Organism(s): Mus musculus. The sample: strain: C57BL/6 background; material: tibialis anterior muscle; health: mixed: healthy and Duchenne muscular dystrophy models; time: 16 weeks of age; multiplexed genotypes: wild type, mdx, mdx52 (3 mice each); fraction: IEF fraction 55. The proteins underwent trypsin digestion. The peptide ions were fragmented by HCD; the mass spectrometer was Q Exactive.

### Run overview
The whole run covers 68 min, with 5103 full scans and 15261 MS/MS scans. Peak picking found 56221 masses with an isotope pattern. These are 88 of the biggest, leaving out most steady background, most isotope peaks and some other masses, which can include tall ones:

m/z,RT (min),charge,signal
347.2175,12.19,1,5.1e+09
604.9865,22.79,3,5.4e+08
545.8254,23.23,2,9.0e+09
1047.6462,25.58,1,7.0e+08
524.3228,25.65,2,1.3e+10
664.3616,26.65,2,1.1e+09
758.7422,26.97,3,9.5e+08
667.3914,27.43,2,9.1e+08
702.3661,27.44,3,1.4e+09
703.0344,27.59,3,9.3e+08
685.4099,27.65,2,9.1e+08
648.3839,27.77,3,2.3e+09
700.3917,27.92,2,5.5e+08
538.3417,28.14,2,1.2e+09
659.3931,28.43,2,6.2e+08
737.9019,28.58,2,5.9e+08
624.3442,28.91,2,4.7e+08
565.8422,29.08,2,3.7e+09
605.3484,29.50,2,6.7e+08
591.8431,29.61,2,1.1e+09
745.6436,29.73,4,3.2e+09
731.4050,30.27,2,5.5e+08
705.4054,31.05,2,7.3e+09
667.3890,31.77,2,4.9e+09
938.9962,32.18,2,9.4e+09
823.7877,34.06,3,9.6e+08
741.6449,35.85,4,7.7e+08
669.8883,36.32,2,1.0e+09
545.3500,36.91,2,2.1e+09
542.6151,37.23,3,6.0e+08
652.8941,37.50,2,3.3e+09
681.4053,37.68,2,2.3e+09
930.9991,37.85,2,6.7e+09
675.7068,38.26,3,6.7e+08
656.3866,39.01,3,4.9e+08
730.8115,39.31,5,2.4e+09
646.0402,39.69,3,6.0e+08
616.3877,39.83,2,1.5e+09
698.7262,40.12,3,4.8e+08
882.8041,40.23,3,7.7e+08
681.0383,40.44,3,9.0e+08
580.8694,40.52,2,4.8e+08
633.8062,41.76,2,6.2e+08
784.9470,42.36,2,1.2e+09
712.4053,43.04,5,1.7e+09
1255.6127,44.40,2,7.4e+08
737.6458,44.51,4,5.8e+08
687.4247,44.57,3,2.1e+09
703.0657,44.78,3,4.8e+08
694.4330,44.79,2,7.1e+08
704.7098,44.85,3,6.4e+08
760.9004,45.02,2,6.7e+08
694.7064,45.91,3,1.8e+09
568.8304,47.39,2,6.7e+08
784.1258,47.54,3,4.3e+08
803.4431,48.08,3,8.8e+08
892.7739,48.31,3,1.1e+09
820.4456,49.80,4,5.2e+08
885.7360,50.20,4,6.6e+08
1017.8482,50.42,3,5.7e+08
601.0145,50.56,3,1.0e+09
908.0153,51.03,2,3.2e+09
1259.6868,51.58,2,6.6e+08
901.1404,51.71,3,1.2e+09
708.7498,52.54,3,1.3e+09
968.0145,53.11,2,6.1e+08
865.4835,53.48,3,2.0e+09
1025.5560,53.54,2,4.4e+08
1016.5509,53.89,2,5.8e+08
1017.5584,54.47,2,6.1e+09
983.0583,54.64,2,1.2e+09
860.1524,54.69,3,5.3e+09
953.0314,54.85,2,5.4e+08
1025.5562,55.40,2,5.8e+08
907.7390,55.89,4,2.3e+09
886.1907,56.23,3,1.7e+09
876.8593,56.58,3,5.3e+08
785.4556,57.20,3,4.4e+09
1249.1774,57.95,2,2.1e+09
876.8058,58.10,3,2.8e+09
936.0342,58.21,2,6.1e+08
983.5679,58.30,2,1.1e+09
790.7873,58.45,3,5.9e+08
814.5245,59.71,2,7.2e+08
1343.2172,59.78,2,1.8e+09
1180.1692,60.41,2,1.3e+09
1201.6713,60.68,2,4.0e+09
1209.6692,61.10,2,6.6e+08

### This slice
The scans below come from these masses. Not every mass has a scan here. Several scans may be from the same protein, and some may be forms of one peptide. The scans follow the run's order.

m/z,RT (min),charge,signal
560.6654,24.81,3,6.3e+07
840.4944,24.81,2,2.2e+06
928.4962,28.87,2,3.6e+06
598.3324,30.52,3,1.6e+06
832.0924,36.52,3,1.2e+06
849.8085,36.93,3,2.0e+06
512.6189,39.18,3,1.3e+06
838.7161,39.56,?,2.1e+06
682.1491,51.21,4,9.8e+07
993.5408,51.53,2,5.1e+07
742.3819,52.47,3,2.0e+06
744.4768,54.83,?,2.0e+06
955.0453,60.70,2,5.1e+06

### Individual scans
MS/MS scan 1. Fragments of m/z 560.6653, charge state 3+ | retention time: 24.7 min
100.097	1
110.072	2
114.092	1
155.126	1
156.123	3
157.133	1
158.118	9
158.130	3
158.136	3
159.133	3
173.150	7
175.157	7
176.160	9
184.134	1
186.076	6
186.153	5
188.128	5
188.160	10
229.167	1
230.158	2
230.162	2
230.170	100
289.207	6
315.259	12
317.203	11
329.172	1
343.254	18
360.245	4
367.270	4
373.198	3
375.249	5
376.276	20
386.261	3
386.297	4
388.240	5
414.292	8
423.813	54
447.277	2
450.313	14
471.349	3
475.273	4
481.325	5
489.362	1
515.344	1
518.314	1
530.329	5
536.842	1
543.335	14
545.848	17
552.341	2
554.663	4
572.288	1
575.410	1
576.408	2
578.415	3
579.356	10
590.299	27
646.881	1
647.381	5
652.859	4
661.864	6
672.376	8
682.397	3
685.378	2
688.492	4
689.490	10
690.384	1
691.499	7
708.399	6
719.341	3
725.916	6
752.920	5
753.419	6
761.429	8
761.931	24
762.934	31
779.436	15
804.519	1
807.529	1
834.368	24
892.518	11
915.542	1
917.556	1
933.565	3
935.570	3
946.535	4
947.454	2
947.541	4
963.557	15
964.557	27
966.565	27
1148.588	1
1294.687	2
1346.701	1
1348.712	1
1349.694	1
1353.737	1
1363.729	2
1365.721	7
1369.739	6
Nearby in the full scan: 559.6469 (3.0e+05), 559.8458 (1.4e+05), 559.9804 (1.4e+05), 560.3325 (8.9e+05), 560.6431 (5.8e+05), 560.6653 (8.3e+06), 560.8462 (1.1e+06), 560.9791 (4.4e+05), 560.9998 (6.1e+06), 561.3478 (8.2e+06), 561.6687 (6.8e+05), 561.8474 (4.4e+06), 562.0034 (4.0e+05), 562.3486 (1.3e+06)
Fragment annotation:
376.28	y1 +K(+229.16)
367.27	y2(2+) +K(+229.16)
423.81	y3(2+) +L
481.33	y4(2+) +D
545.85	y5(2+) +E
646.88	y7(2+) +SD
682.40	y8(2+) +A
317.20	b1 +(+229.16)-S
388.24	b2 +A
475.27	b3 +S
590.30	b4 +D
719.34	b5 +E
834.37	b6 +D
947.45	b7 +L
652.86	b8(2+) +K(+229.16)
536.84	y5-H2O(2+)
572.29	b4-H2O
289.21	a1
360.25	a2
447.28	a3
554.66	p-H2O(3+)
230.17	whole tag
Suggested sequence: (+229.16)-SASDEDLK(+229.16)K(+229.16)
ID confidence: very strong

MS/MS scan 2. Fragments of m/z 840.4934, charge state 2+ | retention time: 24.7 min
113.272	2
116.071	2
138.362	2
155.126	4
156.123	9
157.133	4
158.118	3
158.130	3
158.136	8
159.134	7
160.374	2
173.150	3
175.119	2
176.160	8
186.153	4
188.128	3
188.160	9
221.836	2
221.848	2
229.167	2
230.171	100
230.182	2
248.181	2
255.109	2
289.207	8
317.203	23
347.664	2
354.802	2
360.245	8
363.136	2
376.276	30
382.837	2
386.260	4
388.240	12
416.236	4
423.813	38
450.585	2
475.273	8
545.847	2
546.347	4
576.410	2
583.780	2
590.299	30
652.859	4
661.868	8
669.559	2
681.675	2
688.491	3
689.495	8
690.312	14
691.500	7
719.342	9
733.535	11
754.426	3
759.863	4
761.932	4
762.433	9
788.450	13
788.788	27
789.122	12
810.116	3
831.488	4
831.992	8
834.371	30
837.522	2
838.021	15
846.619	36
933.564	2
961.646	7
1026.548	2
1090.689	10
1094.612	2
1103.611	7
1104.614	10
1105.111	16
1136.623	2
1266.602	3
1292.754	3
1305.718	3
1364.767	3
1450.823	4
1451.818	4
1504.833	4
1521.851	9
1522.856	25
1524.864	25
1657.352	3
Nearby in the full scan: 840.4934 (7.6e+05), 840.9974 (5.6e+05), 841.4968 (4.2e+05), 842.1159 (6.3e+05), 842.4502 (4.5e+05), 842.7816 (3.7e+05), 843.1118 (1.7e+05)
The same neutral mass as scan 1, at another charge and at about the same time. Recurring here: that scan's b2, b3, b4, b5, b6, b8(2+), y1 and y5(2+).
Fragment annotation:
376.28	y1 +K(+229.16)
733.54	y2 +K(+229.16)
846.62	y3 +L
961.65	y4 +D
1090.69	y5 +E
545.85	y5(2+)
1292.75	y7 +SD
317.20	b1 +(+229.16)-S
388.24	b2 +A
475.27	b3 +S
590.30	b4 +D
719.34	b5 +E
834.37	b6 +D
652.86	b8(2+) +LK(+229.16)
289.21	a1
360.25	a2
831.49	p-H2O(2+)
230.17	whole tag
831.99	p-H2O(2+) iso1
Suggested sequence: (+229.16)-SASDEDLK(+229.16)K(+229.16)
ID confidence: very strong

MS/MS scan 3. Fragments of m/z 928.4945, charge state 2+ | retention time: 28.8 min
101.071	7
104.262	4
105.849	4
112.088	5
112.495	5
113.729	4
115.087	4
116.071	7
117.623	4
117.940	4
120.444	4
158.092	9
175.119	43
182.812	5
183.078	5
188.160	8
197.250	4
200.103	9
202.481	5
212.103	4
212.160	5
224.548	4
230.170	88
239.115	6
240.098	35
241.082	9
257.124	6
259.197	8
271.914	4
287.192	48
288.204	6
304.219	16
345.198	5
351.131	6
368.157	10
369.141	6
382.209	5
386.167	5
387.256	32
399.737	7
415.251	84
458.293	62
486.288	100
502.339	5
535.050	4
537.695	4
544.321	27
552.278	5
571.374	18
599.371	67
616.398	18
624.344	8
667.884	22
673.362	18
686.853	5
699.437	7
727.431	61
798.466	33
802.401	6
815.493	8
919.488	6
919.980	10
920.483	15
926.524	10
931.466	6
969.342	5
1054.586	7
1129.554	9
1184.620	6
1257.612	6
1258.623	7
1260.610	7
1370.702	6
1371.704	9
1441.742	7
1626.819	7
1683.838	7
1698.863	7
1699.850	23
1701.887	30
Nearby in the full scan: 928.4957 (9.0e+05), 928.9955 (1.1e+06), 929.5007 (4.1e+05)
Fragment annotation:
175.12	y1 +R
288.20	y2 +L
544.32	y4 +QQ
673.36	y5 +E
802.40	y6 +E
1129.55	y9 +AQQ
1257.61	y10 +Q
1370.70	y11 +L
1441.74	y12 +A
287.19	b1 +(+229.16)-G
415.25	b2 +Q
486.29	b3 +A
599.37	b4 +L
727.43	b5 +Q
798.47	b6 +A
926.52	b7 +Q
1054.59	b8 +Q
158.09	y1-NH3
259.20	a1
387.26	a2
458.29	a3
571.37	a4
699.44	a5
919.49	p-H2O(2+)
919.98	p-NH3(2+)
200.10	int. QA
257.12	int. QQ
368.16	int. QQE-H2O
386.17	int. QQE
101.07	immonium Q
112.09	immonium R-NH3
230.17	whole tag
920.48	p-NH3(2+) iso1
1258.62	y10 iso1
1371.70	y11 iso1
Suggested sequence: (+229.16)-GQALQAQQEEQQLR
ID confidence: very strong

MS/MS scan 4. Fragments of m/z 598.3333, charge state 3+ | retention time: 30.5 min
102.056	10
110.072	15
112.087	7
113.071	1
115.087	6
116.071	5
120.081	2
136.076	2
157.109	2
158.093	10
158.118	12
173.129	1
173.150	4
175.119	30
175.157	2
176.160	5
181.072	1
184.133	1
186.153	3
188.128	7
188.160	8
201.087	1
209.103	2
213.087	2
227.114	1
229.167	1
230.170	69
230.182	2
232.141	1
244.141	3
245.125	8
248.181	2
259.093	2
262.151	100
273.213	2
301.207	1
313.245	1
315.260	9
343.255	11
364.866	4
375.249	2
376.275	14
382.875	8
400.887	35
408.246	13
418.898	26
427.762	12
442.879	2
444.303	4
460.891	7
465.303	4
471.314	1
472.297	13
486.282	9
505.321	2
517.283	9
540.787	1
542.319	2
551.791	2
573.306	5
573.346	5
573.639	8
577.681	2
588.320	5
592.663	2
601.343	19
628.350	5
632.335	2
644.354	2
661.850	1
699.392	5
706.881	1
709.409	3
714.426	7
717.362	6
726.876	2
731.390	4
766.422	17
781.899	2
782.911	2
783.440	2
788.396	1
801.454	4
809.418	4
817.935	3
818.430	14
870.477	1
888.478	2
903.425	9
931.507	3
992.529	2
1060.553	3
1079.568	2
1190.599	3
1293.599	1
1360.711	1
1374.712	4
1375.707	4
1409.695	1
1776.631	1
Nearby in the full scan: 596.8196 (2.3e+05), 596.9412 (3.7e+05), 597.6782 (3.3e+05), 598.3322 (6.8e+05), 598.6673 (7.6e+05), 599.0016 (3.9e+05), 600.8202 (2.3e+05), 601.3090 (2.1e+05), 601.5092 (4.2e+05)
Fragment annotation:
175.12	y1 +R
262.15	y2 +S
992.53	y7
1079.57	y8 +S
343.26	b1 +(+229.16)-L
472.30	b2 +E
601.34	b3 +E
714.43	b4 +L
801.45	b5 +S
888.48	b6 +S
766.42	b10(2+)
157.11	y1-H2O
158.09	y1-NH3
244.14	y2-H2O
245.13	y2-NH3
588.32	y9-NH3(2+)
717.36	y11-NH3(2+)
783.44	b5-H2O
870.48	b6-H2O
315.26	a1
444.30	a2
573.35	a3
592.66	p-NH3(3+)
644.35	int. GNK(+229.16)D
102.06	immonium E
112.09	immonium R-NH3
230.17	whole tag
Suggested sequence: (+229.16)-LEELSSGNK(+229.16)DSR
ID confidence: very strong

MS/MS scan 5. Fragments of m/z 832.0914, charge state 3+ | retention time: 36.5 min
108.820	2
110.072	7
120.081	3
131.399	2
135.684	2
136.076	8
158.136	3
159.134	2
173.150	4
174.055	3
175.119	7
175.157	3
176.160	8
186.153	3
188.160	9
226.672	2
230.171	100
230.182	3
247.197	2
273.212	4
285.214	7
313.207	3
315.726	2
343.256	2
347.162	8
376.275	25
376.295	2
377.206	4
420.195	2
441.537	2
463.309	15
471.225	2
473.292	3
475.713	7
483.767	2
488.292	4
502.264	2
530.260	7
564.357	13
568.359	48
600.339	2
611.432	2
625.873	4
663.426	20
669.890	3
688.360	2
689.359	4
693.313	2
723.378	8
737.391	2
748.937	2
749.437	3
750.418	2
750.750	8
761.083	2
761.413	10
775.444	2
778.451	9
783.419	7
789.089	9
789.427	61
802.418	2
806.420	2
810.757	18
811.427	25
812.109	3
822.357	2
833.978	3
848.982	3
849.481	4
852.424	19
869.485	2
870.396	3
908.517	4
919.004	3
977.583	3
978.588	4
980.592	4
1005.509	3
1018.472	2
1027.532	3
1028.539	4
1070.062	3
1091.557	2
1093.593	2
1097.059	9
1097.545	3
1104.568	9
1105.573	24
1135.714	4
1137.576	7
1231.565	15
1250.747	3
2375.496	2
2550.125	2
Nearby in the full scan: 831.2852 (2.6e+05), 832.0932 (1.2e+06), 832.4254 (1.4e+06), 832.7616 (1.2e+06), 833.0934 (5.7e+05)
Fragment annotation:
376.28	y1 +K(+229.16)
463.31	y2 +S
564.36	y3 +T
663.43	y4 +V
778.45	y5 +D
1135.71	y6 +K(+229.16)
568.36	y6(2+)
1250.75	y7 +D
625.87	y7(2+)
748.94	y9(2+) +FV
848.98	y11(2+) +AE
377.21	b1 +(+229.16)-M(+15.99)
530.26	b3-CH4SO
810.76	p-CH4SO(3+)
120.08	immonium F
230.17	whole tag
749.44	y9(2+) iso1
849.48	y11(2+) iso1
Suggested sequence: (+229.16)-M(+15.99)GC(+57.02)GM(+15.99)AEFVDK(+229.16)DVTSK(+229.16)
ID confidence: very strong

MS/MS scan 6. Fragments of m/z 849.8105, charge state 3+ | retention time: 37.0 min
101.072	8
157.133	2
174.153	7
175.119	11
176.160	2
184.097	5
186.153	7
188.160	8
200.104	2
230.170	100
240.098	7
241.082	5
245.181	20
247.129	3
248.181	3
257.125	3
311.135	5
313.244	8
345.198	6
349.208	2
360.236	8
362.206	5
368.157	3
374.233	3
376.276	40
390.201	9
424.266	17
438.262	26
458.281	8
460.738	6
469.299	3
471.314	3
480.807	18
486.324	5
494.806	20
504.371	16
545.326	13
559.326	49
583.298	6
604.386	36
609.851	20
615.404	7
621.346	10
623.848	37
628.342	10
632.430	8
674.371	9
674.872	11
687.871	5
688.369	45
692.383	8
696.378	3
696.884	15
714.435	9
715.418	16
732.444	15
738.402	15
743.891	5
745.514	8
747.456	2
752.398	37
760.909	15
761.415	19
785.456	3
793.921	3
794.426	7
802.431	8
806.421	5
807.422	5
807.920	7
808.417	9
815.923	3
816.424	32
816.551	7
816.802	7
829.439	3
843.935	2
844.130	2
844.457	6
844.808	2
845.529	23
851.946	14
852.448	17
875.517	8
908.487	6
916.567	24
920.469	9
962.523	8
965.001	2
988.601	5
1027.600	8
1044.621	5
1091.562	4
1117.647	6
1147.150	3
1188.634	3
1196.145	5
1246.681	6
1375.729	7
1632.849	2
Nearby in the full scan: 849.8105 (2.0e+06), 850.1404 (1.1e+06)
Fragment annotation:
376.28	y1 +K(+229.16)
604.39	y2 +K(+100.02)
732.44	y3 +Q
845.53	y4 +L
916.57	y5 +A
1044.62	y6 +Q
390.20	b1 +(+229.16)-C(+57.02)
747.46	b2 +K(+229.16)
374.23	b2(2+)
875.52	b3 +Q
438.26	b3(2+)
988.60	b4 +L
494.81	b4(2+)
1117.65	b5 +E
559.33	b5(2+)
1246.68	b6 +E
623.85	b6(2+)
1375.73	b7 +E
688.37	b7(2+)
752.40	b8(2+) +Q
816.42	b9(2+) +Q
851.95	b10(2+) +A
908.49	b11(2+) +L
714.44	y3-H2O
715.42	y3-NH3
1027.60	y6-NH3
743.89	b8-NH3(2+)
807.42	b9-H2O(2+)
807.92	b9-NH3(2+)
362.21	a1
844.13	p-NH3(3+)
200.10	int. QA
257.13	int. QQ
486.32	int. K(+229.16)Q
101.07	immonium Q
230.17	whole tag
808.42	b9-NH3(2+) iso1
852.45	b10(2+) iso1
Suggested sequence: (+229.16)-C(+57.02)K(+229.16)QLEEEQQALQK(+100.02)K(+229.16)
ID confidence: strong

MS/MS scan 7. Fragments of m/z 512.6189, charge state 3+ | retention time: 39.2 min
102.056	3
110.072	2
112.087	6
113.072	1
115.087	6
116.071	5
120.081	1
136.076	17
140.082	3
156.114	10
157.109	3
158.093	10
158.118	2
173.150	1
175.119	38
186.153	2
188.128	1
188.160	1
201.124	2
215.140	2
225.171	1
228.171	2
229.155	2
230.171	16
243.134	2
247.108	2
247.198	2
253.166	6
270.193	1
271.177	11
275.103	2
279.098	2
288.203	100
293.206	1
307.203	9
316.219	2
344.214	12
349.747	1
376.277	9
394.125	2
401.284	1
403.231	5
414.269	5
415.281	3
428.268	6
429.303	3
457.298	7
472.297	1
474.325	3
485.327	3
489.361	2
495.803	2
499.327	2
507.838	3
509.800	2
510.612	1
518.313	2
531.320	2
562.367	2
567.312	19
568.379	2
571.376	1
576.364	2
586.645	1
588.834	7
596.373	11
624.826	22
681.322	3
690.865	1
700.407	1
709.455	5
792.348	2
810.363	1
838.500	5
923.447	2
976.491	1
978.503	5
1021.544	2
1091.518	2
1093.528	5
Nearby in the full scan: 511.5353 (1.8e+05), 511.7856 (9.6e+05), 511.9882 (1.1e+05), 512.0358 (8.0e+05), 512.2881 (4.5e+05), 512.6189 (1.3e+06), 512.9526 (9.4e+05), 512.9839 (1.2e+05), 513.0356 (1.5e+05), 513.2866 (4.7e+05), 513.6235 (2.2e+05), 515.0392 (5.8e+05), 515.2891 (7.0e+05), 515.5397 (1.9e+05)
Fragment annotation:
175.12	y1 +R
288.20	y2 +L
403.23	y3 +D
681.32	y5 +YD
810.36	y6 +E
923.45	y7 +L
344.21	b1 +(+229.16)-N
457.30	b2 +L
307.20	b3(2+) +R
428.27	b5(2+) +LE
509.80	b6(2+) +Y
567.31	b7(2+) +D
624.83	b8(2+) +D
157.11	y1-H2O
158.09	y1-NH3
270.19	y2-H2O
271.18	y2-NH3
792.35	y6-H2O
596.37	b3-NH3
709.46	b4-NH3
838.50	b5-NH3
316.22	a1
429.30	a2
215.14	int. LE-CO
243.13	int. LE
279.10	int. YD
394.13	int. YDD
102.06	immonium E
112.09	immonium R-NH3
136.08	immonium Y
230.17	whole tag
Suggested sequence: (+229.16)-NLRLEYDDLR
ID confidence: very strong

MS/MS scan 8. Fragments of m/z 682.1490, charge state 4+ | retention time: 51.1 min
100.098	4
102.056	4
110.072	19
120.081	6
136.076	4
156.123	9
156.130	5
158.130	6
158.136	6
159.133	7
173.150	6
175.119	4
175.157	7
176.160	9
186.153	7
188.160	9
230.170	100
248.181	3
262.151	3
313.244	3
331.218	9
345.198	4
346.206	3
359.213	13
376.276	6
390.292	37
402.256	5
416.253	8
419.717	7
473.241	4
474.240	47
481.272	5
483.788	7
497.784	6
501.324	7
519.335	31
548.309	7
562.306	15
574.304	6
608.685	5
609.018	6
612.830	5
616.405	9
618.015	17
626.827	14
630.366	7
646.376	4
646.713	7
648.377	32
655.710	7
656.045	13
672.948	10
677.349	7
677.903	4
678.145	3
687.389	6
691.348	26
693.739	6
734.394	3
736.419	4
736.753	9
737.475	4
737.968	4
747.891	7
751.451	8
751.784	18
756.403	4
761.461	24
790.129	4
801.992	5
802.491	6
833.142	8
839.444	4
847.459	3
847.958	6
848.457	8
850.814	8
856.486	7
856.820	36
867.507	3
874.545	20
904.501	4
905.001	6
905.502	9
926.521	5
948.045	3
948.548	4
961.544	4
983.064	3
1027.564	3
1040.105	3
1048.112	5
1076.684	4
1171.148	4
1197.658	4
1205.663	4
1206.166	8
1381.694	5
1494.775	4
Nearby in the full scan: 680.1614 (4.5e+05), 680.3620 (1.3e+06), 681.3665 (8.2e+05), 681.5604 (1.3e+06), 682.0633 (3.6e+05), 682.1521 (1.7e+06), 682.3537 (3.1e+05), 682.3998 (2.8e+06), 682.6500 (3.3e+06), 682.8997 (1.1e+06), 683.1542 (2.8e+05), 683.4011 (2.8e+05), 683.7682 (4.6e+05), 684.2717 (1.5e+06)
Fragment annotation:
376.28	y1 +K(+229.16)
519.34	y2 +E(+14.02)
648.38	y3 +E
761.46	y4 +L
874.55	y5 +L
616.41	y6(2+) +K(+229.16)
672.95	y7(2+) +I
737.48	y8(2+) +E
801.99	y9(2+) +E
948.05	y11(2+) +YE
751.45	y12(3+) +K(+229.16)
359.21	b1 +(+229.16)-E
474.24	b2 +D
416.25	b3(2+) +K(+229.16)
497.78	b4(2+) +Y
562.31	b5(2+) +E
626.83	b6(2+) +E
1381.69	b7 +E
691.35	b7(2+)
1494.78	b8 +I
747.89	b8(2+)
926.52	b9(2+) +K(+229.16)
618.02	b9(3+)
983.06	b10(2+) +L
655.71	b10(3+)
736.42	b12(3+) +LE
501.32	y2-H2O
630.37	y3-H2O
331.22	a1
102.06	immonium E
136.08	immonium Y
230.17	whole tag
656.05	b10(3+) iso1
736.75	b12(3+) iso1
751.78	y12(3+) iso1
802.49	y9(2+) iso1
948.55	y11(2+) iso1
Suggested sequence: (+229.16)-EDK(+229.16)YEEEIK(+229.16)LLEE(+14.02)K(+229.16)
ID confidence: strong

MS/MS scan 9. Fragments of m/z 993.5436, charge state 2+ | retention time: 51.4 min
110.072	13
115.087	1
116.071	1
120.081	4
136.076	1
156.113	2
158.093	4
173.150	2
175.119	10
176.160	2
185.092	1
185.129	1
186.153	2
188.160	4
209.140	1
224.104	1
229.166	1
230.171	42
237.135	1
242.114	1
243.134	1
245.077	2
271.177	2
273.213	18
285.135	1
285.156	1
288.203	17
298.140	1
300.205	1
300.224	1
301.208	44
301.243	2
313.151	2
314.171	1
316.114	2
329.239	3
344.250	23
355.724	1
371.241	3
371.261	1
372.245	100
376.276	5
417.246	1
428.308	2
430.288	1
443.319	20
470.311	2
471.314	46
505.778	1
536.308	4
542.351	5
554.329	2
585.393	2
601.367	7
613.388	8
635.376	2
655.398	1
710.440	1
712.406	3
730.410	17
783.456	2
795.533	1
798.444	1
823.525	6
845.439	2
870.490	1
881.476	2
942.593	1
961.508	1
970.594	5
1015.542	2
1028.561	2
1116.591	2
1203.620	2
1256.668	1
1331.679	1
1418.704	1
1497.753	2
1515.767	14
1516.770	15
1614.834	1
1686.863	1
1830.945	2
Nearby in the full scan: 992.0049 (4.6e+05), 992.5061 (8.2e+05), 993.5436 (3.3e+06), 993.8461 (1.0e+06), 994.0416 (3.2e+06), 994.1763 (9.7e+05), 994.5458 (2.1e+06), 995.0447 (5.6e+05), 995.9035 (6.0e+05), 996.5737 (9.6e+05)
Fragment annotation:
175.12	y1 +R
288.20	y2 +L
417.25	y3 +E
601.37	y5 +AL
730.41	y6 +E
845.44	y7 +D
1015.54	y9 +GI
1116.59	y10 +T
1203.62	y11 +S
1331.68	y13 +GA
1418.70	y14 +S
1515.77	y15 +P
1614.83	y16 +V
301.21	b1 +(+229.16)-A
372.25	b2 +A
471.31	b3 +V
655.40	b5 +PS
783.46	b7 +GA
870.49	b8 +S
1028.56	b10 +TG
1256.67	b12 +ID
158.09	y1-NH3
271.18	y2-NH3
1497.75	y15-H2O
273.21	a1
344.25	a2
443.32	a3
185.09	int. PS
185.13	int. AL
224.10	int. PSG-H2O
242.11	int. PSG
243.13	int. LE
245.08	int. DE
313.15	int. PSGA
314.17	int. EAL
316.11	int. DEA
230.17	whole tag
1516.77	y15 iso1
Suggested sequence: (+229.16)-AAVPSGASTGIDEALELR
ID confidence: moderate

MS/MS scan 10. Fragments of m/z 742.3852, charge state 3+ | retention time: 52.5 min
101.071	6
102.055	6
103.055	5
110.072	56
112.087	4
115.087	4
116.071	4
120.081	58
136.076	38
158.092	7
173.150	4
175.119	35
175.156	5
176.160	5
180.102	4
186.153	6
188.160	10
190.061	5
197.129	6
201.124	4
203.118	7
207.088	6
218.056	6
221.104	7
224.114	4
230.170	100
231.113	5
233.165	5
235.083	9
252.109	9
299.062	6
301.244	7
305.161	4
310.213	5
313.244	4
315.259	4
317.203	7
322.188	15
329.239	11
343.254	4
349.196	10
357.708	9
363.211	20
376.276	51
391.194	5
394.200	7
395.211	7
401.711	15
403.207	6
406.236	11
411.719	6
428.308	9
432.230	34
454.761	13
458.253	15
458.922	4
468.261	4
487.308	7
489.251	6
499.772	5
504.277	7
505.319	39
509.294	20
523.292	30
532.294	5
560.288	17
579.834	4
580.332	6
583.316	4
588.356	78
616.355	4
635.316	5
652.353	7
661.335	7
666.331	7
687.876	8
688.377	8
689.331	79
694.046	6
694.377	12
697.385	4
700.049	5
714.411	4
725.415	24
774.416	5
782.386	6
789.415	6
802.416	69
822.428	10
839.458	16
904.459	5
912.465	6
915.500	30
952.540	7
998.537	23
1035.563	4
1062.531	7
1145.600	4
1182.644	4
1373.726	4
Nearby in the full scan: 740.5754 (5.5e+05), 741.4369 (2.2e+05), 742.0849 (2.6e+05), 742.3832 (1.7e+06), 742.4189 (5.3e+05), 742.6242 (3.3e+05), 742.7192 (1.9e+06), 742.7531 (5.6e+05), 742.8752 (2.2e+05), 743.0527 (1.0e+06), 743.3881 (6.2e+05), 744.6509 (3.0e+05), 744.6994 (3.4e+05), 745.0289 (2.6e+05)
Fragment annotation:
376.28	y1 +K(+229.16)
505.32	y2 +E
652.35	y3 +M(+15.99)
789.42	y4 +H
395.21	y4(2+)
317.20	b1 +(+229.16)-S
432.23	b2 +D
489.25	b3 +G
560.29	b4 +A
689.33	b5 +E
802.42	b6 +L
915.50	b7 +L
1062.53	b8 +M(+15.99)
487.31	y2-H2O
588.36	y3-CH4SO
725.42	y4-CH4SO
363.21	y4-CH4SO(2+)
839.46	y5-CH4SO
952.54	y6-CH4SO
998.54	y6-H2O
499.77	y6-H2O(2+)
1145.60	y7-H2O
532.29	a4
661.34	a5
774.42	a6
102.06	immonium E
110.07	immonium H
120.08	immonium F
230.17	whole tag
Suggested sequence: (+229.16)-SDGAELLM(+15.99)FLNHM(+15.99)EK(+229.16)
ID confidence: very strong

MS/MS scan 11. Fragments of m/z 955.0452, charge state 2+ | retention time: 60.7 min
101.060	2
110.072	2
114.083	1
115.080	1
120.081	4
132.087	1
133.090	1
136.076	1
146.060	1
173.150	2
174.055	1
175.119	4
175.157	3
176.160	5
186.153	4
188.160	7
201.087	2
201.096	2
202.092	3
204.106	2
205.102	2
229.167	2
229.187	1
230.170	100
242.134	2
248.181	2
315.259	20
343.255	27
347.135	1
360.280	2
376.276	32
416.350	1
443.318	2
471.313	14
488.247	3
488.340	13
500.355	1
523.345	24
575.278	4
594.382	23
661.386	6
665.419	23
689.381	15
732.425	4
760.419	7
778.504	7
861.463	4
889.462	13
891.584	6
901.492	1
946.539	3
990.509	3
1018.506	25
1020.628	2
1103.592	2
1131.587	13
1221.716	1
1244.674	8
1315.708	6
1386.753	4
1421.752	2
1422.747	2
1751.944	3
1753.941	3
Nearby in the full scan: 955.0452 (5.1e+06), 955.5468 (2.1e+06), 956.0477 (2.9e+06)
Fragment annotation:
376.28	y1 +K(+229.16)
523.35	y2 +F
594.38	y3 +A
665.42	y4 +A
778.50	y5 +I
891.58	y6 +L
1020.63	y7 +E
343.26	b1 +(+229.16)-I
471.31	b2 +Q
689.38	b3 +W(+31.99)
760.42	b4 +A
889.46	b5 +E
1018.51	b6 +E
1131.59	b7 +L
1244.67	b8 +I
1315.71	b9 +A
1386.75	b10 +A
1421.75	y10-NH3
315.26	a1
443.32	a2
661.39	a3
732.43	a4
861.46	a5
990.51	a6
1103.59	a7
946.54	p-NH3(2+)
201.09	int. AE
347.14	int. QW(+31.99)
120.08	immonium F
230.17	whole tag
1422.75	y10-NH3 iso1
Suggested sequence: (+229.16)-IQW(+31.99)AEELIAAFK(+229.16)
ID confidence: strong

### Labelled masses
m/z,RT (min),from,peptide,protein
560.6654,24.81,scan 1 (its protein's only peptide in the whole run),(+229.16)-SASDEDLK(+229.16)K(+229.16),Dnajb12 (rests on one peptide)
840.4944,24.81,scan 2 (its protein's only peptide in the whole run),(+229.16)-SASDEDLK(+229.16)K(+229.16),Dnajb12 (rests on one peptide)
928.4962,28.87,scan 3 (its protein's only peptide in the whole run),(+229.16)-GQALQAQQEEQQLR,Pcnt (rests on one peptide)
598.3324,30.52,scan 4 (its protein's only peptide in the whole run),(+229.16)-LEELSSGNK(+229.16)DSR,Cebpz (rests on one peptide)
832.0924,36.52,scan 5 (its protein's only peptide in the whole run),(+229.16)-M(+15.99)GC(+57.02)GM(+15.99)AEFVDK(+229.16)DVTSK(+229.16),Fdft1 (rests on one peptide)
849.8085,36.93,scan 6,(+229.16)-C(+57.02)K(+229.16)QLEEEQQALQK(+100.02)K(+229.16),Tpm2
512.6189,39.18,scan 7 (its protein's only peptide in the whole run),(+229.16)-NLRLEYDDLR,Dsp (rests on one peptide)
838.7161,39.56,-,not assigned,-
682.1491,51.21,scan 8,(+229.16)-EDK(+229.16)YEEEIK(+229.16)LLEE(+14.02)K(+229.16),Tpm2
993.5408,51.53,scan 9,(+229.16)-AAVPSGASTGIDEALELR (uncertain),-
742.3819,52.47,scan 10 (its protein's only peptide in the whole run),(+229.16)-SDGAELLM(+15.99)FLNHM(+15.99)EK(+229.16),Sacs (rests on one peptide)
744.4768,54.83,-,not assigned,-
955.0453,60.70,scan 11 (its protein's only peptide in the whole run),(+229.16)-IQW(+31.99)AEELIAAFK(+229.16),Clybl (rests on one peptide)

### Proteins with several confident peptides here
- Scans 6 and 8: 2 peptides of Tropomyosin beta chain (Tpm2, P58774). These scans cover residues 36-49 and 218-231 of its 284 residues.